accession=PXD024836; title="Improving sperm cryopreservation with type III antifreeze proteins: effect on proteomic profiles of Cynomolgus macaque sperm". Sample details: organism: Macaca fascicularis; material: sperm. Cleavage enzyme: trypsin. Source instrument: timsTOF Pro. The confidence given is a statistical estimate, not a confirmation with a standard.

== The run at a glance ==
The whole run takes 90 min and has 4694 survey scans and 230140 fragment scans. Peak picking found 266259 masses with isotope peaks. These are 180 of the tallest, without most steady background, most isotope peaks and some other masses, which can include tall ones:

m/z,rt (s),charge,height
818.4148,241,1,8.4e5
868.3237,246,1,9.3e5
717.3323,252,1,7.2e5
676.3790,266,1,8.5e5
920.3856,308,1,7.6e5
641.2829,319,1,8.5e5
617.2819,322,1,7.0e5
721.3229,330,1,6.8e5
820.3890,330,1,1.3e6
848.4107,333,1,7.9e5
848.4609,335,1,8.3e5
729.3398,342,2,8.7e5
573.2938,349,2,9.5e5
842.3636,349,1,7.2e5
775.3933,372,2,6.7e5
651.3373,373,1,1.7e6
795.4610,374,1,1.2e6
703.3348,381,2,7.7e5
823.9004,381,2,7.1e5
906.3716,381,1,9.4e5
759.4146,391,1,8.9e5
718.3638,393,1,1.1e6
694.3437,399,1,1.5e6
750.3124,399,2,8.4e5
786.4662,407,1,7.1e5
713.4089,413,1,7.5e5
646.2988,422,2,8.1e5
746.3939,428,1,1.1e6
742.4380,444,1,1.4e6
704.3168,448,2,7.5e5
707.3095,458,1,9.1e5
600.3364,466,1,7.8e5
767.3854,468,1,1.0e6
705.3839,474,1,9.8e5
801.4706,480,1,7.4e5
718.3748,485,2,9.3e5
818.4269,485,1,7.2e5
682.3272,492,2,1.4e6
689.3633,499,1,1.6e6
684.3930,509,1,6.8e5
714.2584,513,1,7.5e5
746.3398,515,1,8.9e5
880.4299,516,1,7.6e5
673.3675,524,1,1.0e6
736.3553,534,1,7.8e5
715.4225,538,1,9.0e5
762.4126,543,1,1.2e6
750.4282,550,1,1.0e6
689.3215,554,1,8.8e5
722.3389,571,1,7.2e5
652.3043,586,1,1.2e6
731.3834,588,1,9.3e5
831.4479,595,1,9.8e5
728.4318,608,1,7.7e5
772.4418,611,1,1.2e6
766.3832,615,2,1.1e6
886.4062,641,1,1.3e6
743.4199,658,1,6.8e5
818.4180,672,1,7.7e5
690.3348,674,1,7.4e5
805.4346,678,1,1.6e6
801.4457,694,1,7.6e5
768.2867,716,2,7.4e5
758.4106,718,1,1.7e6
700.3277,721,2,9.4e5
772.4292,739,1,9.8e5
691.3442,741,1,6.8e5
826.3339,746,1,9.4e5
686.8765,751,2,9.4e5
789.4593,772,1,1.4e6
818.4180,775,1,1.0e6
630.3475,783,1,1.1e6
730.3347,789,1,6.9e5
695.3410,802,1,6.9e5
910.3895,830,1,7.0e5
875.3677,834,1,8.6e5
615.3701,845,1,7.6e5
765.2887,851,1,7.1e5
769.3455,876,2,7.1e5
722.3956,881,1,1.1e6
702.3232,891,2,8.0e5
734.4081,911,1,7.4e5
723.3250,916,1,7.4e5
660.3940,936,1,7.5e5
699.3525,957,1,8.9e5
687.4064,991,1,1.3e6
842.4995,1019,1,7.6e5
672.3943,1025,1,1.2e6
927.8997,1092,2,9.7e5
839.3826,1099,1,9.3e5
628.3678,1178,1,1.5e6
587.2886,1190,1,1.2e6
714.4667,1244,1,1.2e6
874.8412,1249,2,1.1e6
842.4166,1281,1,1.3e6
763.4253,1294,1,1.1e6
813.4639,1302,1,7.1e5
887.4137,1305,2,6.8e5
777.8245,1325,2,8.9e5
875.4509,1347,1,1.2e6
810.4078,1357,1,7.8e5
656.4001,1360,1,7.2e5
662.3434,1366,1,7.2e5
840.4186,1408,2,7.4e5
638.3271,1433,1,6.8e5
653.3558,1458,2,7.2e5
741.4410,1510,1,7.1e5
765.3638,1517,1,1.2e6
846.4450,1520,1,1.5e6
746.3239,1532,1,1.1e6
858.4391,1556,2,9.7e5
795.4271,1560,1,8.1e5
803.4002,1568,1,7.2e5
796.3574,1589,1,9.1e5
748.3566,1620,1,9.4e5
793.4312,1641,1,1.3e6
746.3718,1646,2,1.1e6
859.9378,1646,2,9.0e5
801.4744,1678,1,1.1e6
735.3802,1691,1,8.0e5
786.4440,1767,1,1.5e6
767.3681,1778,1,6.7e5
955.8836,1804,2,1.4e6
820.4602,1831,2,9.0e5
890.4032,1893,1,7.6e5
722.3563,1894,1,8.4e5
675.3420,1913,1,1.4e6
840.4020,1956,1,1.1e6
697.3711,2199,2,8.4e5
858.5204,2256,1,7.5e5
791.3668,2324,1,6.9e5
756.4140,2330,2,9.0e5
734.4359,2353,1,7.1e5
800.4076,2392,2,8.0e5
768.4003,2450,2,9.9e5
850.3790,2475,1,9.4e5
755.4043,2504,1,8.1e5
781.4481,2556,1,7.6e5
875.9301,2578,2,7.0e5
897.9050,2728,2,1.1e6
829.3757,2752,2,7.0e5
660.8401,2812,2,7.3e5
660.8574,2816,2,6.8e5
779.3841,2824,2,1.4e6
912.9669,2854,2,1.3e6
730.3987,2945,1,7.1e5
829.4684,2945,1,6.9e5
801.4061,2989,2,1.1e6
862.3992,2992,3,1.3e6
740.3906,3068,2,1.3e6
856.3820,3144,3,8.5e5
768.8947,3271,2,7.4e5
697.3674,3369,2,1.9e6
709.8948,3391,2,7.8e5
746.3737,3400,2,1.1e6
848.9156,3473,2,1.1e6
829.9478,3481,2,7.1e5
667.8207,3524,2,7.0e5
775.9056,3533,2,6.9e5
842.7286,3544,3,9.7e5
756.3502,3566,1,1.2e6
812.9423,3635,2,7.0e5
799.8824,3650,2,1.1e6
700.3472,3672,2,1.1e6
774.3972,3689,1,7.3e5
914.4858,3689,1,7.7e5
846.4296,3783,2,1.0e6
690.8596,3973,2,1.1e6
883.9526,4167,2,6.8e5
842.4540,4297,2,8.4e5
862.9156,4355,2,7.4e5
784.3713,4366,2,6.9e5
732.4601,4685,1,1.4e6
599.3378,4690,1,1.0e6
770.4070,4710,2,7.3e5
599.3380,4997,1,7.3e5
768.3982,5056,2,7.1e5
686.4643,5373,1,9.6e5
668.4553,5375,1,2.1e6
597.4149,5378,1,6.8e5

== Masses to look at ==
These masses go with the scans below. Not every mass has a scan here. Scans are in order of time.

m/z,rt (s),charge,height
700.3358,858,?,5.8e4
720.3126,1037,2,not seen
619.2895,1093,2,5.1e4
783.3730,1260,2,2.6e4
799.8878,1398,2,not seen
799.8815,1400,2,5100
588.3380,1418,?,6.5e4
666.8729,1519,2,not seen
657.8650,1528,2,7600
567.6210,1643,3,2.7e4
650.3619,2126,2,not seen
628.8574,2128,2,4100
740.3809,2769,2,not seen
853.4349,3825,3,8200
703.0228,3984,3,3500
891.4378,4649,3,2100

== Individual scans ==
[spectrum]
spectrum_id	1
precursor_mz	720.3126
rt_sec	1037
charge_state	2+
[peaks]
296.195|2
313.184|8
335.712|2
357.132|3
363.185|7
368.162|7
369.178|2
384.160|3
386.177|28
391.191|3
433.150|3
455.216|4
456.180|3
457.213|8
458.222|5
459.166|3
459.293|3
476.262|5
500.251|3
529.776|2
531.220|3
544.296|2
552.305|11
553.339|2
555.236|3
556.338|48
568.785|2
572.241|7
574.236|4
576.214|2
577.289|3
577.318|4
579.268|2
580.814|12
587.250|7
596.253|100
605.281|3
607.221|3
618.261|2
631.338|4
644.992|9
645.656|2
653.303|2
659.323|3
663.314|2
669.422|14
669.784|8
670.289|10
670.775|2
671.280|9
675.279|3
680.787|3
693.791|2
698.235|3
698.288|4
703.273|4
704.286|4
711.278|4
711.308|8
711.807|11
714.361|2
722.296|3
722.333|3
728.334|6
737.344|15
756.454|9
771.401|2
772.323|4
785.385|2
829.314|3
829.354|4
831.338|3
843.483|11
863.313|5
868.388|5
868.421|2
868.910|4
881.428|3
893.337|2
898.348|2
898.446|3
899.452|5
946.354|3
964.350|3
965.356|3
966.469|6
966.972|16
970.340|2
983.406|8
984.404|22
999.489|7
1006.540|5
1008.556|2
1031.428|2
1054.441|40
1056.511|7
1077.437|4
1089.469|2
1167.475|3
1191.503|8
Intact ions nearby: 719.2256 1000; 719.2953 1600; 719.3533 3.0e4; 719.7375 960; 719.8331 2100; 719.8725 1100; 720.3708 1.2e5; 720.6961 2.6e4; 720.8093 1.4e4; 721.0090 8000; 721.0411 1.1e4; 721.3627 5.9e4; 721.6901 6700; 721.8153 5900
Peak identities: 363.19 y3 +SEK, 476.26 y4 +L, 577.32 y5 +T, 737.34 y6 +C(+57.02), 369.18 y6^2, 868.39 y7 +M, 983.41 y8 +D, 1054.44 y9 +A, 1191.50 y10 +H, 596.25 y10^2, 669.78 y11^2 +F, 386.18 b3 +TFH, 457.21 b4 +A, 572.24 b5 +D, 703.27 b6 +M, 863.31 b7 +C(+57.02), 964.35 b8 +T, 1077.44 b9 +L, 587.25 y10-H2O^2, 368.16 b3-H2O, 946.35 b8-H2O, 711.31 p-H2O^2, 711.81 p-NH3^2, 670.29 y11^2+i, 965.36 b8+i
Putative IDs: {"TFHADMC(+57.02)TLSEK": 0.99}

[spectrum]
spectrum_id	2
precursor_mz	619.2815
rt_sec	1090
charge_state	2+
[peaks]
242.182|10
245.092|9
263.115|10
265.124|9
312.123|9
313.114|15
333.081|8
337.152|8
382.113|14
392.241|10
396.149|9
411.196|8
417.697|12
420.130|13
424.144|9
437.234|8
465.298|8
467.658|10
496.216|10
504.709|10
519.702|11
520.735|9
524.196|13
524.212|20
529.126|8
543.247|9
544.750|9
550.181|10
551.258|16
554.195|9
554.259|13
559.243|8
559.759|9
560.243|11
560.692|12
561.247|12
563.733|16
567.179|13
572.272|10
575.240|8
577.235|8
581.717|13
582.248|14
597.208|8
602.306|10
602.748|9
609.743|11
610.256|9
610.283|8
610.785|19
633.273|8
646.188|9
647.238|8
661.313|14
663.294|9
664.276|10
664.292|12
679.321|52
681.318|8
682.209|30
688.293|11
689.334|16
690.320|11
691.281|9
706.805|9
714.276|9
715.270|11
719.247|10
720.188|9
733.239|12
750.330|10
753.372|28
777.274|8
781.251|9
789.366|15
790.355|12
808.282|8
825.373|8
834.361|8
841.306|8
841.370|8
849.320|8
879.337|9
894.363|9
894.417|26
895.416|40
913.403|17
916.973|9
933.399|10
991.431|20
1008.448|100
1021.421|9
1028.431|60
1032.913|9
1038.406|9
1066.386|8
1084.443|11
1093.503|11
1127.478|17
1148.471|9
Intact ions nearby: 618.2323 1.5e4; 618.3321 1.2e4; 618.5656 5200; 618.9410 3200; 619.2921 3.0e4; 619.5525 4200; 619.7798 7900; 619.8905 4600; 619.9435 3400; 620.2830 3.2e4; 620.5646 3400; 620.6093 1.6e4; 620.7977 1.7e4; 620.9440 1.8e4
Peak identities: 551.26 y4, 679.32 y5 +Q, 894.42 y7 +SQ, 1008.45 y8 +N, 559.24 b5, 790.36 y6-NH3, 991.43 y8-NH3, 496.22 y8-NH3^2, 559.76 y9-H2O^2, 560.24 y9-NH3^2, 610.28 p-H2O^2
Putative IDs: {"TQNSQQC(+57.02)MLK": 0.70}

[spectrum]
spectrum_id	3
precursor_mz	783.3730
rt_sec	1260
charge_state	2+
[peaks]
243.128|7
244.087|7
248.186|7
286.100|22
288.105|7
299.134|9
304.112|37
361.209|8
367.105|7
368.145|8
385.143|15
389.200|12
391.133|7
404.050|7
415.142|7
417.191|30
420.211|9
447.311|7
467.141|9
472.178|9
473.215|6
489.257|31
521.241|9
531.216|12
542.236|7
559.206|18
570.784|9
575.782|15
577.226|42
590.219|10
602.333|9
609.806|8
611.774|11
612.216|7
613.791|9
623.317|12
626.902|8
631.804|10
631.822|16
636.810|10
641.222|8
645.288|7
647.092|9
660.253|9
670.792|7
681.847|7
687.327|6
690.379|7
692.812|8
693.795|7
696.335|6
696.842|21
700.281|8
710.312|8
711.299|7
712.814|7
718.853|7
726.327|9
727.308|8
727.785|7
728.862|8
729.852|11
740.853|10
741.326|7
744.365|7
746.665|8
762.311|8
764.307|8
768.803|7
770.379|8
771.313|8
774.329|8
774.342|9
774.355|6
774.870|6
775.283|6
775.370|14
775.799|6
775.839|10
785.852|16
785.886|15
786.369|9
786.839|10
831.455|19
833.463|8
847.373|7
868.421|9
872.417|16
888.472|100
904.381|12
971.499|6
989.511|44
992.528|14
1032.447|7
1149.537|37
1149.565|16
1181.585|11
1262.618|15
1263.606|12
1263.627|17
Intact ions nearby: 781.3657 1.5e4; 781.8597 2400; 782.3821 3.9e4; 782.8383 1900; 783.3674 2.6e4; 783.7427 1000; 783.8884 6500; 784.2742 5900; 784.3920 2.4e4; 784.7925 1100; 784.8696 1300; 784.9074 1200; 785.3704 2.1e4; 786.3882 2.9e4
Peak identities: 361.21 y3 +DVK, 489.26 y4 +Q, 831.46 y7 +TQL, 888.47 y8 +G, 989.51 y9 +T, 1149.57 y10 +C(+57.02), 1262.62 y11 +L, 631.82 y11^2, 696.34 y12^2 +E, 304.11 b3 +SSE, 417.19 b4 +L, 577.23 b5 +C(+57.02), 971.50 y9-H2O, 623.32 y11-NH3^2, 687.33 y12-H2O^2, 286.10 b3-H2O, 559.21 b5-H2O, 660.25 b6-H2O, 389.20 a4, 774.36 p-H2O^2, 774.87 p-NH3^2, 1263.63 y11+i
Putative IDs: {"SSELC(+57.02)TGTQLQDVK": 0.99}

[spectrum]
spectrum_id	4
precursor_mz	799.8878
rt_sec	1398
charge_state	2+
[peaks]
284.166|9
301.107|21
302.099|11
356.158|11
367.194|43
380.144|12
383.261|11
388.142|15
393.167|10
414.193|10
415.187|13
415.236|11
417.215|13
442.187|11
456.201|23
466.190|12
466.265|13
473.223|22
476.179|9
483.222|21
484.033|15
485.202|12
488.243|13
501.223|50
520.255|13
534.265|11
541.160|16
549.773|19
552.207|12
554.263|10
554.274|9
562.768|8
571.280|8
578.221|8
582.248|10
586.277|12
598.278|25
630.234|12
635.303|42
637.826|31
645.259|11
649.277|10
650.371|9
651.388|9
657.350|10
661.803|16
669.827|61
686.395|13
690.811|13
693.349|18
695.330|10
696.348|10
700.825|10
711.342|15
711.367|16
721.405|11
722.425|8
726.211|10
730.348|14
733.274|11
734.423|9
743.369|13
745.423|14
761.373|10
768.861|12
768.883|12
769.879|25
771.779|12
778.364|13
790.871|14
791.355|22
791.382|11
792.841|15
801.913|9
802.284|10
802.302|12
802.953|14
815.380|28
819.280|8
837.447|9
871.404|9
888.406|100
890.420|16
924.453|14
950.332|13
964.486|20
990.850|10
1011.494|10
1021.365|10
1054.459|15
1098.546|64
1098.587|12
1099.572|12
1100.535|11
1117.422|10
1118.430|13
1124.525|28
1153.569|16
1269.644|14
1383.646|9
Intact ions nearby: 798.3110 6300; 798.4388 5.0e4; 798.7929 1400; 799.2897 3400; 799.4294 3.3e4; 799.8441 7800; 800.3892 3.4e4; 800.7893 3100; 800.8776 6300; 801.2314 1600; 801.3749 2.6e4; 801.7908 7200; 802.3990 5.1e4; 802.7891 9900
Peak identities: 284.17 y2 +HK, 534.27 y4 +SY, 791.36 y6 +EQ, 888.41 y7 +P, 1098.55 y9 +PL, 549.77 y9^2, 635.30 y11^2 +GN, 501.22 b5, 598.28 b6 +P, 711.37 b7 +L, 871.40 y7-NH3, 690.81 y12-H2O^2, 483.22 b5-H2O, 693.35 b7-H2O, 790.87 p-H2O^2, 791.38 p-NH3^2, 414.19 int LEGN, 442.19 int PEQS
Putative IDs: {"SLEGNPLPEQSYHK": 0.75}

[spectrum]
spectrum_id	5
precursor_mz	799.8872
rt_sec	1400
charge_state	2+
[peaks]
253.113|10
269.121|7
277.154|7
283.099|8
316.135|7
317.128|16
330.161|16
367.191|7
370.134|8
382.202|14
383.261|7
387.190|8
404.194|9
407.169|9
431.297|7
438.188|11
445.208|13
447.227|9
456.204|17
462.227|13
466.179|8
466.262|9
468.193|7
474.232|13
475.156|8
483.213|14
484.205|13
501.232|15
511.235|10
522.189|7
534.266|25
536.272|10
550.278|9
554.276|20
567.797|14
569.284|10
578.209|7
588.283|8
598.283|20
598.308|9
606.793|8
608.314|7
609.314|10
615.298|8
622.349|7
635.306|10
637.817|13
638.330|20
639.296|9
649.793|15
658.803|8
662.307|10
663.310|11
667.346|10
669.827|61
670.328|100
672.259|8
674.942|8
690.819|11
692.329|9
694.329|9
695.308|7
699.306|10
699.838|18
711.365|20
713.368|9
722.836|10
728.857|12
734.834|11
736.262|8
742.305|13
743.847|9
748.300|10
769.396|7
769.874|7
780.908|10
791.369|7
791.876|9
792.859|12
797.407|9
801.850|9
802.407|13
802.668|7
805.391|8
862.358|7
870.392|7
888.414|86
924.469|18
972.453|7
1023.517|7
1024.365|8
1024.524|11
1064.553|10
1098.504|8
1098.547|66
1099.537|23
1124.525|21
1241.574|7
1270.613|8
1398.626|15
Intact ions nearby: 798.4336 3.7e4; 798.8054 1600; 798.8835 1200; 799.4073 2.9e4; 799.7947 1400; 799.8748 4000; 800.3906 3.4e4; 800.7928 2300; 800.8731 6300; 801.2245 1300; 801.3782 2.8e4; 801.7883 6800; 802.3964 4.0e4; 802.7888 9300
Peak identities: 447.23 y3 +YHK, 534.27 y4 +S, 791.37 y6 +EQ, 888.41 y7 +P, 1098.55 y9 +PL, 606.79 y10^2 +N, 635.31 y11^2 +G, 699.84 y12^2 +E, 330.16 b3 +SLE, 387.19 b4 +G, 501.23 b5 +N, 598.28 b6 +P, 711.37 b7 +L, 690.82 y12-H2O^2, 483.21 b5-H2O, 484.21 b5-NH3, 694.33 b7-NH3, 269.12 int GNP
Putative IDs: {"SLEGNPLPEQSYHK": 0.99}

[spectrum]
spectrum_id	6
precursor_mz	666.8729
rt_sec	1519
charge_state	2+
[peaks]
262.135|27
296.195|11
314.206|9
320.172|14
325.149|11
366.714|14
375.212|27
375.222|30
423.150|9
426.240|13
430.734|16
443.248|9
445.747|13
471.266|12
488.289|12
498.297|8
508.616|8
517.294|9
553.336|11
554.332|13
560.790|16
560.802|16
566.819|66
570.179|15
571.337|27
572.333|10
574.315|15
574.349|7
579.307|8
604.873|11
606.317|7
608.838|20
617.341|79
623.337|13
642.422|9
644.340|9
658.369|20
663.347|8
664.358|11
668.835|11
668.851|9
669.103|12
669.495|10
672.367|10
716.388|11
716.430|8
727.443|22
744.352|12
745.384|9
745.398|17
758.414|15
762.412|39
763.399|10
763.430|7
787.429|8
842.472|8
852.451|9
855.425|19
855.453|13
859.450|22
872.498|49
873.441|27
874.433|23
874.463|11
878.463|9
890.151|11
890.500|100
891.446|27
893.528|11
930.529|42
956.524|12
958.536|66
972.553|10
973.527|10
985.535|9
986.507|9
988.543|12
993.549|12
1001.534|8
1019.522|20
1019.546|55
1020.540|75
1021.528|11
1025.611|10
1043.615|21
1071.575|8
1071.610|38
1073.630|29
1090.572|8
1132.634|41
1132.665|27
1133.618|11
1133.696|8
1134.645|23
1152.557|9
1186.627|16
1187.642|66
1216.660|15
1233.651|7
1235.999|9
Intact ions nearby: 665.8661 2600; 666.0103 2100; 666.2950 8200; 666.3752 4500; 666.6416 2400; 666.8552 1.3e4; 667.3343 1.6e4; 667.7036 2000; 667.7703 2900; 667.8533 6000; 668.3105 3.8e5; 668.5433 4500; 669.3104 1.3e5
Peak identities: 262.14 y2 +DK, 375.22 y3 +I, 571.34 y5 +PV, 727.44 y6 +R, 890.50 y7 +Y, 1019.55 y8 +E, 1132.63 y9 +L, 566.82 y9^2, 617.34 y10^2 +T, 314.21 b3 +VTL, 443.25 b4 +E, 606.32 b5 +Y, 762.41 b6 +R, 859.45 b7 +P, 958.54 b8 +V, 1071.61 b9 +I, 1186.63 b10 +D, 553.34 y5-H2O, 872.50 y7-H2O, 1001.53 y8-H2O, 1216.66 y10-NH3, 608.84 y10-NH3^2, 296.20 b3-H2O, 745.38 b6-NH3, 930.53 a8, 1043.62 a9, 658.37 p-NH3^2, 320.17 int YR
Putative IDs: {"VTLEYRPVIDK": 0.99}

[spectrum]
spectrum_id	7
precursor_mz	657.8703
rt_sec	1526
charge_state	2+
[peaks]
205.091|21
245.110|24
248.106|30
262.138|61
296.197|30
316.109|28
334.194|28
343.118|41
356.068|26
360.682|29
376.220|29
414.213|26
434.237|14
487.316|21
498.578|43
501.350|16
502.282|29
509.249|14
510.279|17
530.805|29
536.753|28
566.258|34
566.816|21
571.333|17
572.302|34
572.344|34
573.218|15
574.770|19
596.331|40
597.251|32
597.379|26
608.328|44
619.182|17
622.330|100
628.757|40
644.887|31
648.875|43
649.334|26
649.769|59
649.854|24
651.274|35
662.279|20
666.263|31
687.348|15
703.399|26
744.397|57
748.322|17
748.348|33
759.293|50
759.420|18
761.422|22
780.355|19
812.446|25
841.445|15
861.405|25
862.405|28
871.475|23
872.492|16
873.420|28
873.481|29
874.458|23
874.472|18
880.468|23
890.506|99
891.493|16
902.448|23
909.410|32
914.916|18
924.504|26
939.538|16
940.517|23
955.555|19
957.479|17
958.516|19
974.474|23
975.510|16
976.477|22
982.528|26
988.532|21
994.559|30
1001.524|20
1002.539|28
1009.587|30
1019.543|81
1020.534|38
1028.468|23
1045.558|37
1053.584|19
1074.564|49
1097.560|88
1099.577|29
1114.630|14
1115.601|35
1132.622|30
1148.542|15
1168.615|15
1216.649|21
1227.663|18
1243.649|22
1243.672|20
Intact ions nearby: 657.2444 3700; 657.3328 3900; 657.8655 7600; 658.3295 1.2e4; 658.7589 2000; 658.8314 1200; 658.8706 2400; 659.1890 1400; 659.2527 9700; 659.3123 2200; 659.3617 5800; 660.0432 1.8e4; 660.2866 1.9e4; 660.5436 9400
Relative to scan 6, the neutral mass is about 18.01 Da lighter. Recurring here: scan 6's y2, y5, y7, y8, y9 and y9^2. Moved by the same mass: scan 6's b3 to 296.20, b6 to 744.40, b7 to 841.45, b8 to 940.52, b9 to 1053.58.
Peak identities: 262.14 y2 +DK, 571.33 y5 +PVI, 890.51 y7 +YR, 1019.54 y8 +E, 510.28 y8^2, 1132.62 y9 +L, 566.82 y9^2, 608.33 y10^2 +T(-18.01), 296.20 b3 +VT(-18.01)L, 744.40 b6 +EYR, 841.45 b7 +P, 940.52 b8 +V, 1053.58 b9 +I, 1168.62 b10 +D, 245.11 y2-NH3, 872.49 y7-H2O, 873.48 y7-NH3, 1001.52 y8-H2O, 1114.63 y9-H2O, 1115.60 y9-NH3, 648.88 p-H2O^2
Putative IDs: {"VT(-18.01)LEYRPVIDK": 0.90}

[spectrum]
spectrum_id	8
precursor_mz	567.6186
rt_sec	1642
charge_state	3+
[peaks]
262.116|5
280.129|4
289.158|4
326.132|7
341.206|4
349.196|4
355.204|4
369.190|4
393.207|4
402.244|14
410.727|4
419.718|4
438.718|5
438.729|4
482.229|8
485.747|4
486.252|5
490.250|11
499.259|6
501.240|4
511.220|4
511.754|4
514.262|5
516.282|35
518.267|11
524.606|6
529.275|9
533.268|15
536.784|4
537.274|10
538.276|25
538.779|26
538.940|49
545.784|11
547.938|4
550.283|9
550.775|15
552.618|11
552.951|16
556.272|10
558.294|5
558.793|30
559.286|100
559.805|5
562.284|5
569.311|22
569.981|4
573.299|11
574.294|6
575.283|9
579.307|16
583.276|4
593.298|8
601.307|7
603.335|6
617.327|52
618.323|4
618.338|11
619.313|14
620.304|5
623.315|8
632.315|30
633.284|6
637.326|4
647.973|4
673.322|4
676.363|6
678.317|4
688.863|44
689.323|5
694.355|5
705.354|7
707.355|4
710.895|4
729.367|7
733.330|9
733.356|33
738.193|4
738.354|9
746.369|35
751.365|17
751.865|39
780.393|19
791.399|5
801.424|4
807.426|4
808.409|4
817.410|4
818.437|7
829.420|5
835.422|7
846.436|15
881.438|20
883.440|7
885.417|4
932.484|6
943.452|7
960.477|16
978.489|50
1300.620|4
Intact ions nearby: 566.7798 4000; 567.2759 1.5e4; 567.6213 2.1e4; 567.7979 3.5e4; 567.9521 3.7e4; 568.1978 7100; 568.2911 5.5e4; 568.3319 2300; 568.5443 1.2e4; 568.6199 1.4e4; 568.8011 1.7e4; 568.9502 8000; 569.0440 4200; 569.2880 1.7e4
Peak identities: 289.16 y2 +NR, 402.24 y3 +L, 516.28 y4 +N, 617.33 y5 +T, 780.39 y6 +Y, 881.44 y7 +T, 978.49 y8 +P, 632.32 y10^2 +ER, 688.86 y11^2 +I, 593.30 b10^2, 499.26 y4-NH3, 960.48 y8-H2O, 558.79 y9-H2O^2, 559.29 y9-NH3^2, 623.32 y10-H2O^2, 705.35 b6-H2O, 355.20 int RPT, 518.27 int RPTY
Putative IDs: {"NLD(-18.01)IERPTYTNLNR": 0.35}

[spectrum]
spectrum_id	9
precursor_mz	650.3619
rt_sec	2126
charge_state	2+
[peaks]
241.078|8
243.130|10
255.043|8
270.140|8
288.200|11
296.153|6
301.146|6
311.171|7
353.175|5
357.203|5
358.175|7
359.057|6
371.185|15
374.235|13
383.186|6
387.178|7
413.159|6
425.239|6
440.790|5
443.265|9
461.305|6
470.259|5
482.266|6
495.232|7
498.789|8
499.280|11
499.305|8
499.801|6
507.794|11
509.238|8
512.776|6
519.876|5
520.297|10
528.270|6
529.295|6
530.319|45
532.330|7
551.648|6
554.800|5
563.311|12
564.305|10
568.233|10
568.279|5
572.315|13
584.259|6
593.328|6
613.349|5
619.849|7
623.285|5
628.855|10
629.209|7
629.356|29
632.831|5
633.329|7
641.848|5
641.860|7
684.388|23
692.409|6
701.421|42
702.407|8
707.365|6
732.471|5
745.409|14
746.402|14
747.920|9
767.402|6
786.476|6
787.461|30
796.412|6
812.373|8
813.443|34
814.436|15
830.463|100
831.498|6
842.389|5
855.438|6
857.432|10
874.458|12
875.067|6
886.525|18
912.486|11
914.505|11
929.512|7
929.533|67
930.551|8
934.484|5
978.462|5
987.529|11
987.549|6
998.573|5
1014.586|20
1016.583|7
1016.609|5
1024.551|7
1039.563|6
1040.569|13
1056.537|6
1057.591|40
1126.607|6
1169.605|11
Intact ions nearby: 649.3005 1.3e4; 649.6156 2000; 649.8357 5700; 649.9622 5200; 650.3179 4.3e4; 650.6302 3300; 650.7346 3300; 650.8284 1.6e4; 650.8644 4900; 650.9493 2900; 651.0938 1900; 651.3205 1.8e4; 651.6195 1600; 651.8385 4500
Peak identities: 288.20 y2 +LR, 530.32 y4 +EL, 701.42 y5 +K(+43.01), 830.46 y6 +E, 929.53 y7 +V, 1057.59 y8 +Q, 529.30 y8^2, 243.13 b2 +LE, 371.19 b3 +Q, 470.26 b4 +V, 563.31 b9^2, 684.39 y5-NH3, 813.44 y6-NH3, 1039.56 y8-H2O, 1040.57 y8-NH3, 520.30 y8-H2O^2, 1169.61 y9-NH3, 353.18 b3-H2O, 554.80 b9-NH3^2, 641.85 p-NH3^2, 528.27 int QVEK(+43.01)
Putative IDs: {"LEQVEK(+43.01)ELLR": 0.90}

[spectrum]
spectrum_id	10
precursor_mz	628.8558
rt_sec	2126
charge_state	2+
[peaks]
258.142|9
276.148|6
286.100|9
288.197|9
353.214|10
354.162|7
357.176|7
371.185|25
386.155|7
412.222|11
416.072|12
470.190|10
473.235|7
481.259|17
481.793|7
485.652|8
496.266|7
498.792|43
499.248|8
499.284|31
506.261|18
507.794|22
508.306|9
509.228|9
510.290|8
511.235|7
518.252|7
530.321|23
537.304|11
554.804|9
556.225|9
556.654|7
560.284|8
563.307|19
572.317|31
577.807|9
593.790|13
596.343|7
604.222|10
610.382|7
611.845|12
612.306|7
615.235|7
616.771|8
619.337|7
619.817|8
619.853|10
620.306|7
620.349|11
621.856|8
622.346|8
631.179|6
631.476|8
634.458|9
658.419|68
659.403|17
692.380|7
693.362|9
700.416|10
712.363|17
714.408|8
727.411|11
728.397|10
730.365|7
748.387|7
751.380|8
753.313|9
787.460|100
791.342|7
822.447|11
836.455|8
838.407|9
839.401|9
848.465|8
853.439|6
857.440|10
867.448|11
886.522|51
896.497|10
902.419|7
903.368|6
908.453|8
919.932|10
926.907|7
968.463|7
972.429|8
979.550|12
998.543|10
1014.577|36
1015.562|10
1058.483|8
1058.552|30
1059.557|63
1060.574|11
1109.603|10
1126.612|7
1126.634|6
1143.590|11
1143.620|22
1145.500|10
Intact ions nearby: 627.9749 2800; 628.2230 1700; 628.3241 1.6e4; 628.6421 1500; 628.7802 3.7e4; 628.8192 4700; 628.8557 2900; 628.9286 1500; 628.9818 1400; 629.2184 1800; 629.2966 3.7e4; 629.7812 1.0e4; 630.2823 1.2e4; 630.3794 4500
Compared with scan 9, the neutral mass is about 43.01 Da lighter. Recurring here: that scan's b3, y2 and y4. Shifted by that mass, divided by the ion's charge: that scan's y5 to 658.42, y6 to 787.46, y7 to 886.52, y8 to 1014.58, y8^2 to 507.79.
Peak identities: 288.20 y2 +LR, 530.32 y4 +EL, 658.42 y5 +K, 787.46 y6 +E, 886.52 y7 +V, 1014.58 y8 +Q, 507.79 y8^2, 1143.62 y9 +E, 572.32 y9^2, 371.19 b3 +LEQ, 498.79 y8-H2O^2, 499.28 y8-NH3^2, 1126.61 y9-NH3, 563.31 y9-H2O^2, 354.16 b3-NH3, 838.41 b7-H2O, 839.40 b7-NH3, 619.85 p-H2O^2, 620.35 p-NH3^2
Putative IDs: {"LEQVEKELLR": 0.99}

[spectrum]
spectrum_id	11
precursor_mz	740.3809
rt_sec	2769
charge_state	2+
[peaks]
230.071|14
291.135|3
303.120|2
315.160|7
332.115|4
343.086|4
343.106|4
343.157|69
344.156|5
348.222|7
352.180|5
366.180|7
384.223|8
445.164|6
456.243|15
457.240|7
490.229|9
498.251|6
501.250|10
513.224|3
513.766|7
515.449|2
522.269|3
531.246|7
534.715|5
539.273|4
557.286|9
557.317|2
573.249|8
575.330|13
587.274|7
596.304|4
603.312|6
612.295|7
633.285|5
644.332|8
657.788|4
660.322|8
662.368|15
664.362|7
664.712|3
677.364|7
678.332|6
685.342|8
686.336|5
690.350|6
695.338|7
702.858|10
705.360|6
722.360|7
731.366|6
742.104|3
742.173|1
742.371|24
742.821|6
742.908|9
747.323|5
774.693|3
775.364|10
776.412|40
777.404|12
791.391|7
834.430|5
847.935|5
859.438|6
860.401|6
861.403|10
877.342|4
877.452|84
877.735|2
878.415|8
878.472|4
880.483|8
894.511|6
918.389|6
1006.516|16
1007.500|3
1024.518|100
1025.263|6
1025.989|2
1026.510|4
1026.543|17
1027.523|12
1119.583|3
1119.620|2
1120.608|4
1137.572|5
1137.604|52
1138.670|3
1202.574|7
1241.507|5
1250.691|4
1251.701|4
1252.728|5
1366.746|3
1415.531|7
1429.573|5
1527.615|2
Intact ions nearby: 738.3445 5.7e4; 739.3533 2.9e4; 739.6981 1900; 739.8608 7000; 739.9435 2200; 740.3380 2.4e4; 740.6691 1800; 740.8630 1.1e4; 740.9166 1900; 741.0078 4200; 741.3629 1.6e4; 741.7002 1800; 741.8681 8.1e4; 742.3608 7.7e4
Peak identities: 575.33 y5, 662.37 y6 +S, 776.41 y7 +N, 877.45 y8 +T, 1024.52 y9 +F, 1137.60 y10 +I, 1250.69 y11 +I, 230.07 b2 +ND, 343.16 b3 +I, 456.24 b4 +I, 603.31 b5 +F, 557.32 y5-H2O, 859.44 y8-H2O, 1006.52 y9-H2O, 1007.50 y9-NH3, 1119.62 y10-H2O, 686.34 b6-H2O, 1202.57 b11-H2O, 315.16 a3, 731.37 p-H2O^2, 1251.70 y11+i
Putative IDs: {"NDIIFTNSVESLK": 0.99}

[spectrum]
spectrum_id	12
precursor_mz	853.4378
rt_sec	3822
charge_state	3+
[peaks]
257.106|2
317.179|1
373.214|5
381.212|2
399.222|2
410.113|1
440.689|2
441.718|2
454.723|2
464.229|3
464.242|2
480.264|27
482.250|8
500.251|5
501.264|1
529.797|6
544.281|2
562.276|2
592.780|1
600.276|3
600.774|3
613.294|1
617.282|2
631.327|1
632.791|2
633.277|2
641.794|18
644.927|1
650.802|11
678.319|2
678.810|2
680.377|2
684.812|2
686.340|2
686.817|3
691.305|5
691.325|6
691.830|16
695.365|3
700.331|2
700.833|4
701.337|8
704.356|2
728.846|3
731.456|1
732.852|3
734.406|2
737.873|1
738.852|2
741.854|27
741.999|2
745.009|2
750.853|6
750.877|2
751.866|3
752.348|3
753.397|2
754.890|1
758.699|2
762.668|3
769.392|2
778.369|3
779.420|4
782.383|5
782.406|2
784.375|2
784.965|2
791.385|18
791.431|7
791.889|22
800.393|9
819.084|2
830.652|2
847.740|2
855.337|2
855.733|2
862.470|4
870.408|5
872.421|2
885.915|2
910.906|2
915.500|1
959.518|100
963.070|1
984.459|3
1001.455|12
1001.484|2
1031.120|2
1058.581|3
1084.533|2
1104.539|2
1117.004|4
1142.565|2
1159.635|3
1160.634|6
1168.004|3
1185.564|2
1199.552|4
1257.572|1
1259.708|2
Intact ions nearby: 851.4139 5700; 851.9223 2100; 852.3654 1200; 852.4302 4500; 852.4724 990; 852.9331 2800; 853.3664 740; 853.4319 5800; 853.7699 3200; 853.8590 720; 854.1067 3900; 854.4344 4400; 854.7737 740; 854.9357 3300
Peak identities: 373.21 y3 +PTR, 734.41 y6 +FTL, 791.43 y7 +G, 862.47 y8 +A, 959.52 y9 +P, 480.26 y9^2, 1058.58 y10 +V, 529.80 y10^2, 1159.64 y11 +T, 680.38 y13^2 +TV, 779.42 y15^2 +PT, 500.25 b4, 870.41 b7 +PSW, 1001.46 b8 +M, 1199.55 b10 +PT, 600.28 b10^2, 650.80 b11^2 +T, 700.33 b12^2 +V, 750.85 b13^2 +T, 800.39 b14^2 +V, 641.79 b11-H2O^2, 691.33 b12-H2O^2, 741.85 b13-H2O^2, 791.39 b14-H2O^2, 1084.53 b20-H2O^2, 399.22 int PTTV, 600.77 b10^2+i, 791.89 b14-H2O^2+i
Putative IDs: {"NTQRPSWMPTTVTVPAGFTLPTR": 0.99}

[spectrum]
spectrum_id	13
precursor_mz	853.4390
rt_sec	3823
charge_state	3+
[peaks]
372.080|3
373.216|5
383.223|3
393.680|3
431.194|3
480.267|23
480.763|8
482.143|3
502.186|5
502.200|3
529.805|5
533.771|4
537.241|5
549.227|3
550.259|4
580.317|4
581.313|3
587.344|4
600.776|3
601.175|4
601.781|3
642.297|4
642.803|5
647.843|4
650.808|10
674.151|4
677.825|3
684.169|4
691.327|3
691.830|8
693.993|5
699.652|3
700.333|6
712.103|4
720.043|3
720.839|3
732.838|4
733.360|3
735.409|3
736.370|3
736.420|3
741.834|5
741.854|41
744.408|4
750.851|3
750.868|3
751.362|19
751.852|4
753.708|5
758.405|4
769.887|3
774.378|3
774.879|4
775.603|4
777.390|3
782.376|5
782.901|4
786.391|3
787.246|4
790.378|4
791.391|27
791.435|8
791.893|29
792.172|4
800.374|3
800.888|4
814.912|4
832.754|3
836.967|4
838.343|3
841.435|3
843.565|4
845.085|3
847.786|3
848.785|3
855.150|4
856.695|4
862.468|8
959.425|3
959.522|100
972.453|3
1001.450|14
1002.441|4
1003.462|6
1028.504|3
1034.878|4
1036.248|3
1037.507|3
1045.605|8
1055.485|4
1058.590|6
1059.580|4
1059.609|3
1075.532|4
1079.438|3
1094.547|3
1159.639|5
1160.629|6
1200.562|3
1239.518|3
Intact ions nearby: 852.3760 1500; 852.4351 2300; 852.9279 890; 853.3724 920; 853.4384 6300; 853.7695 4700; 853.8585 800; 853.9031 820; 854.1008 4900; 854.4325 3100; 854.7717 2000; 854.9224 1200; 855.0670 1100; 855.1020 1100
The same precursor as scan 12 and at about the same time. Shared peaks include scan 12's y3, y7, y8, y9, y9^2, y10, y10^2 and y11.
Peak identities: 373.22 y3 +PTR, 587.34 y5 +TL, 791.44 y7 +GF, 862.47 y8 +A, 959.52 y9 +P, 480.27 y9^2, 1058.59 y10 +V, 529.81 y10^2, 1159.64 y11 +T, 580.32 y11^2, 1001.45 b8, 650.81 b11^2 +PTT, 700.33 b12^2 +V, 750.87 b13^2 +T, 642.30 b11-NH3^2, 691.33 b12-H2O^2, 691.83 b12-NH3^2, 741.85 b13-H2O^2, 791.39 b14-H2O^2, 791.89 b14-NH3^2, 1028.50 b19-NH3^2, 431.19 int MPTT, 642.80 b11-NH3^2+i
Putative IDs: {"NTQRPSWMPTTVTVPAGFTLPTR": 0.90}

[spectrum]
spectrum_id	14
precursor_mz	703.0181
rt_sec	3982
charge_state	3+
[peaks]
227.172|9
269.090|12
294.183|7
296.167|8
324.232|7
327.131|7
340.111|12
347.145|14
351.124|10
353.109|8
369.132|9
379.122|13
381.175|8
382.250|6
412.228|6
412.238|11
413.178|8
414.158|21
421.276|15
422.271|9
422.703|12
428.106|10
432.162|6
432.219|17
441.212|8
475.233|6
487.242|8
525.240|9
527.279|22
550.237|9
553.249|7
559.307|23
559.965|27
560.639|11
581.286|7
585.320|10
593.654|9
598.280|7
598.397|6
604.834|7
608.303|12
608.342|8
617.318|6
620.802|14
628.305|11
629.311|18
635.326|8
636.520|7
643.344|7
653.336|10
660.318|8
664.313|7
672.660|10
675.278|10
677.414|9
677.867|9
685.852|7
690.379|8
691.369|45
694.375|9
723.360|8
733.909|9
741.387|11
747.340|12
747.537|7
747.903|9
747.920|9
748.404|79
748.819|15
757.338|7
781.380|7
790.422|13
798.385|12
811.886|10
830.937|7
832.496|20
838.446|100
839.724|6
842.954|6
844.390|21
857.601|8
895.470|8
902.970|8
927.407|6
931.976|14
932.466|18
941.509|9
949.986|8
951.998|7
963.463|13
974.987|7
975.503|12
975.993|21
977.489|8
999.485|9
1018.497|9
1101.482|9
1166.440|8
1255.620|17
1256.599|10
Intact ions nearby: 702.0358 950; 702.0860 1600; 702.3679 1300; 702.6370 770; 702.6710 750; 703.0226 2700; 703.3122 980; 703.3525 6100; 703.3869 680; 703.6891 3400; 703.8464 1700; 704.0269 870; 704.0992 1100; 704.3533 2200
Peak identities: 432.22 y3 +HIY, 747.34 y5 +WE, 844.39 y6 +P, 422.70 y6^2, 1255.62 y9 +PWK, 628.31 y9^2, 741.39 y11^2 +LL, 838.45 y13^2 +PP, 902.97 y14^2 +E, 974.99 y16^2 +SG, 432.16 b5, 414.16 b5-H2O
Putative IDs: {"GTSGEPPLLPWKPWEHIY": 0.90}

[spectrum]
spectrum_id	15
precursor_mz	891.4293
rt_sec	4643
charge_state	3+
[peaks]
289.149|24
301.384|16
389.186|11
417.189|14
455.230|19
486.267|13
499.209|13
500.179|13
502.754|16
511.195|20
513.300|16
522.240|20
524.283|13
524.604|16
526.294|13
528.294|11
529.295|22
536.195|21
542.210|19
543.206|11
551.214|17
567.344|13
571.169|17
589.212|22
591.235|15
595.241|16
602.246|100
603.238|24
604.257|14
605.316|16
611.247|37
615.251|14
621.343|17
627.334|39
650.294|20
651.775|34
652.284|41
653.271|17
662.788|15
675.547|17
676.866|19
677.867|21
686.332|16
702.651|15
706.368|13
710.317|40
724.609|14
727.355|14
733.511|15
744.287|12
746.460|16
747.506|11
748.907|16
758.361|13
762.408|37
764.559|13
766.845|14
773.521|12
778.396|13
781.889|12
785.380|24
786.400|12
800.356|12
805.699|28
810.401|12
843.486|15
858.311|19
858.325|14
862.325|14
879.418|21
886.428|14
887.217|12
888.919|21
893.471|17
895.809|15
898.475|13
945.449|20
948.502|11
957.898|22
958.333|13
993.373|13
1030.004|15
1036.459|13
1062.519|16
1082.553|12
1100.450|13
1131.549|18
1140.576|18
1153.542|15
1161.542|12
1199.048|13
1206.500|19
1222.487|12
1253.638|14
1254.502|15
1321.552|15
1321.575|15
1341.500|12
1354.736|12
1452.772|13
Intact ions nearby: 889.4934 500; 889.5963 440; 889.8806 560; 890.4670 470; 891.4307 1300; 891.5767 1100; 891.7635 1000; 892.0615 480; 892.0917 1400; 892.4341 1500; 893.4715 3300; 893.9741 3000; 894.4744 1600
Peak identities: 526.29 y4, 898.48 y7 +LC(+57.02)V, 1140.58 y9 +NQ, 627.33 y10^2 +L, 676.87 y11^2 +V, 858.33 b7, 511.20 b8^2 +Y, 611.25 b10^2 +LS, 710.32 b12^2 +VV, 602.25 b10-H2O^2, 651.78 b11-H2O^2, 486.27 int LC(+57.02)VL
Putative IDs: {"RM(+15.99)PC(+57.02)AED(-18.01)YLSVVLNQLC(+57.02)VLHEK": 0.25, "RM(+15.99)PC(+57.02)AE(-18.01)DYLSVVLNQLC(+57.02)VLHEK": 0.10}
The site of the modification is ambiguous.

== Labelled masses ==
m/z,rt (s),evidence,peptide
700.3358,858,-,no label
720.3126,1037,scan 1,TFHADMC(+57.02)TLSEK
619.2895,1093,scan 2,TQNSQQC(+57.02)MLK (uncertain)
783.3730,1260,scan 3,SSELC(+57.02)TGTQLQDVK
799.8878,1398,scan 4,SLEGNPLPEQSYHK (uncertain)
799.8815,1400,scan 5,SLEGNPLPEQSYHK
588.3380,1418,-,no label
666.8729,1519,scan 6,VTLEYRPVIDK
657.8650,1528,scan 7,VT(-18.01)LEYRPVIDK
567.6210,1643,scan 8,NLD(-18.01)IERPTYTNLNR (only a guess)
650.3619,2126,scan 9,LEQVEK(+43.01)ELLR
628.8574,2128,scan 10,LEQVEKELLR
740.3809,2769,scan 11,NDIIFTNSVESLK
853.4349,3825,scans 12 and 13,NTQRPSWMPTTVTVPAGFTLPTR
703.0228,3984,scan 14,GTSGEPPLLPWKPWEHIY
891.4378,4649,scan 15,RM(+15.99)PC(+57.02)AED(-18.01)YLSVVLNQLC(+57.02)VLHEK (only a guess)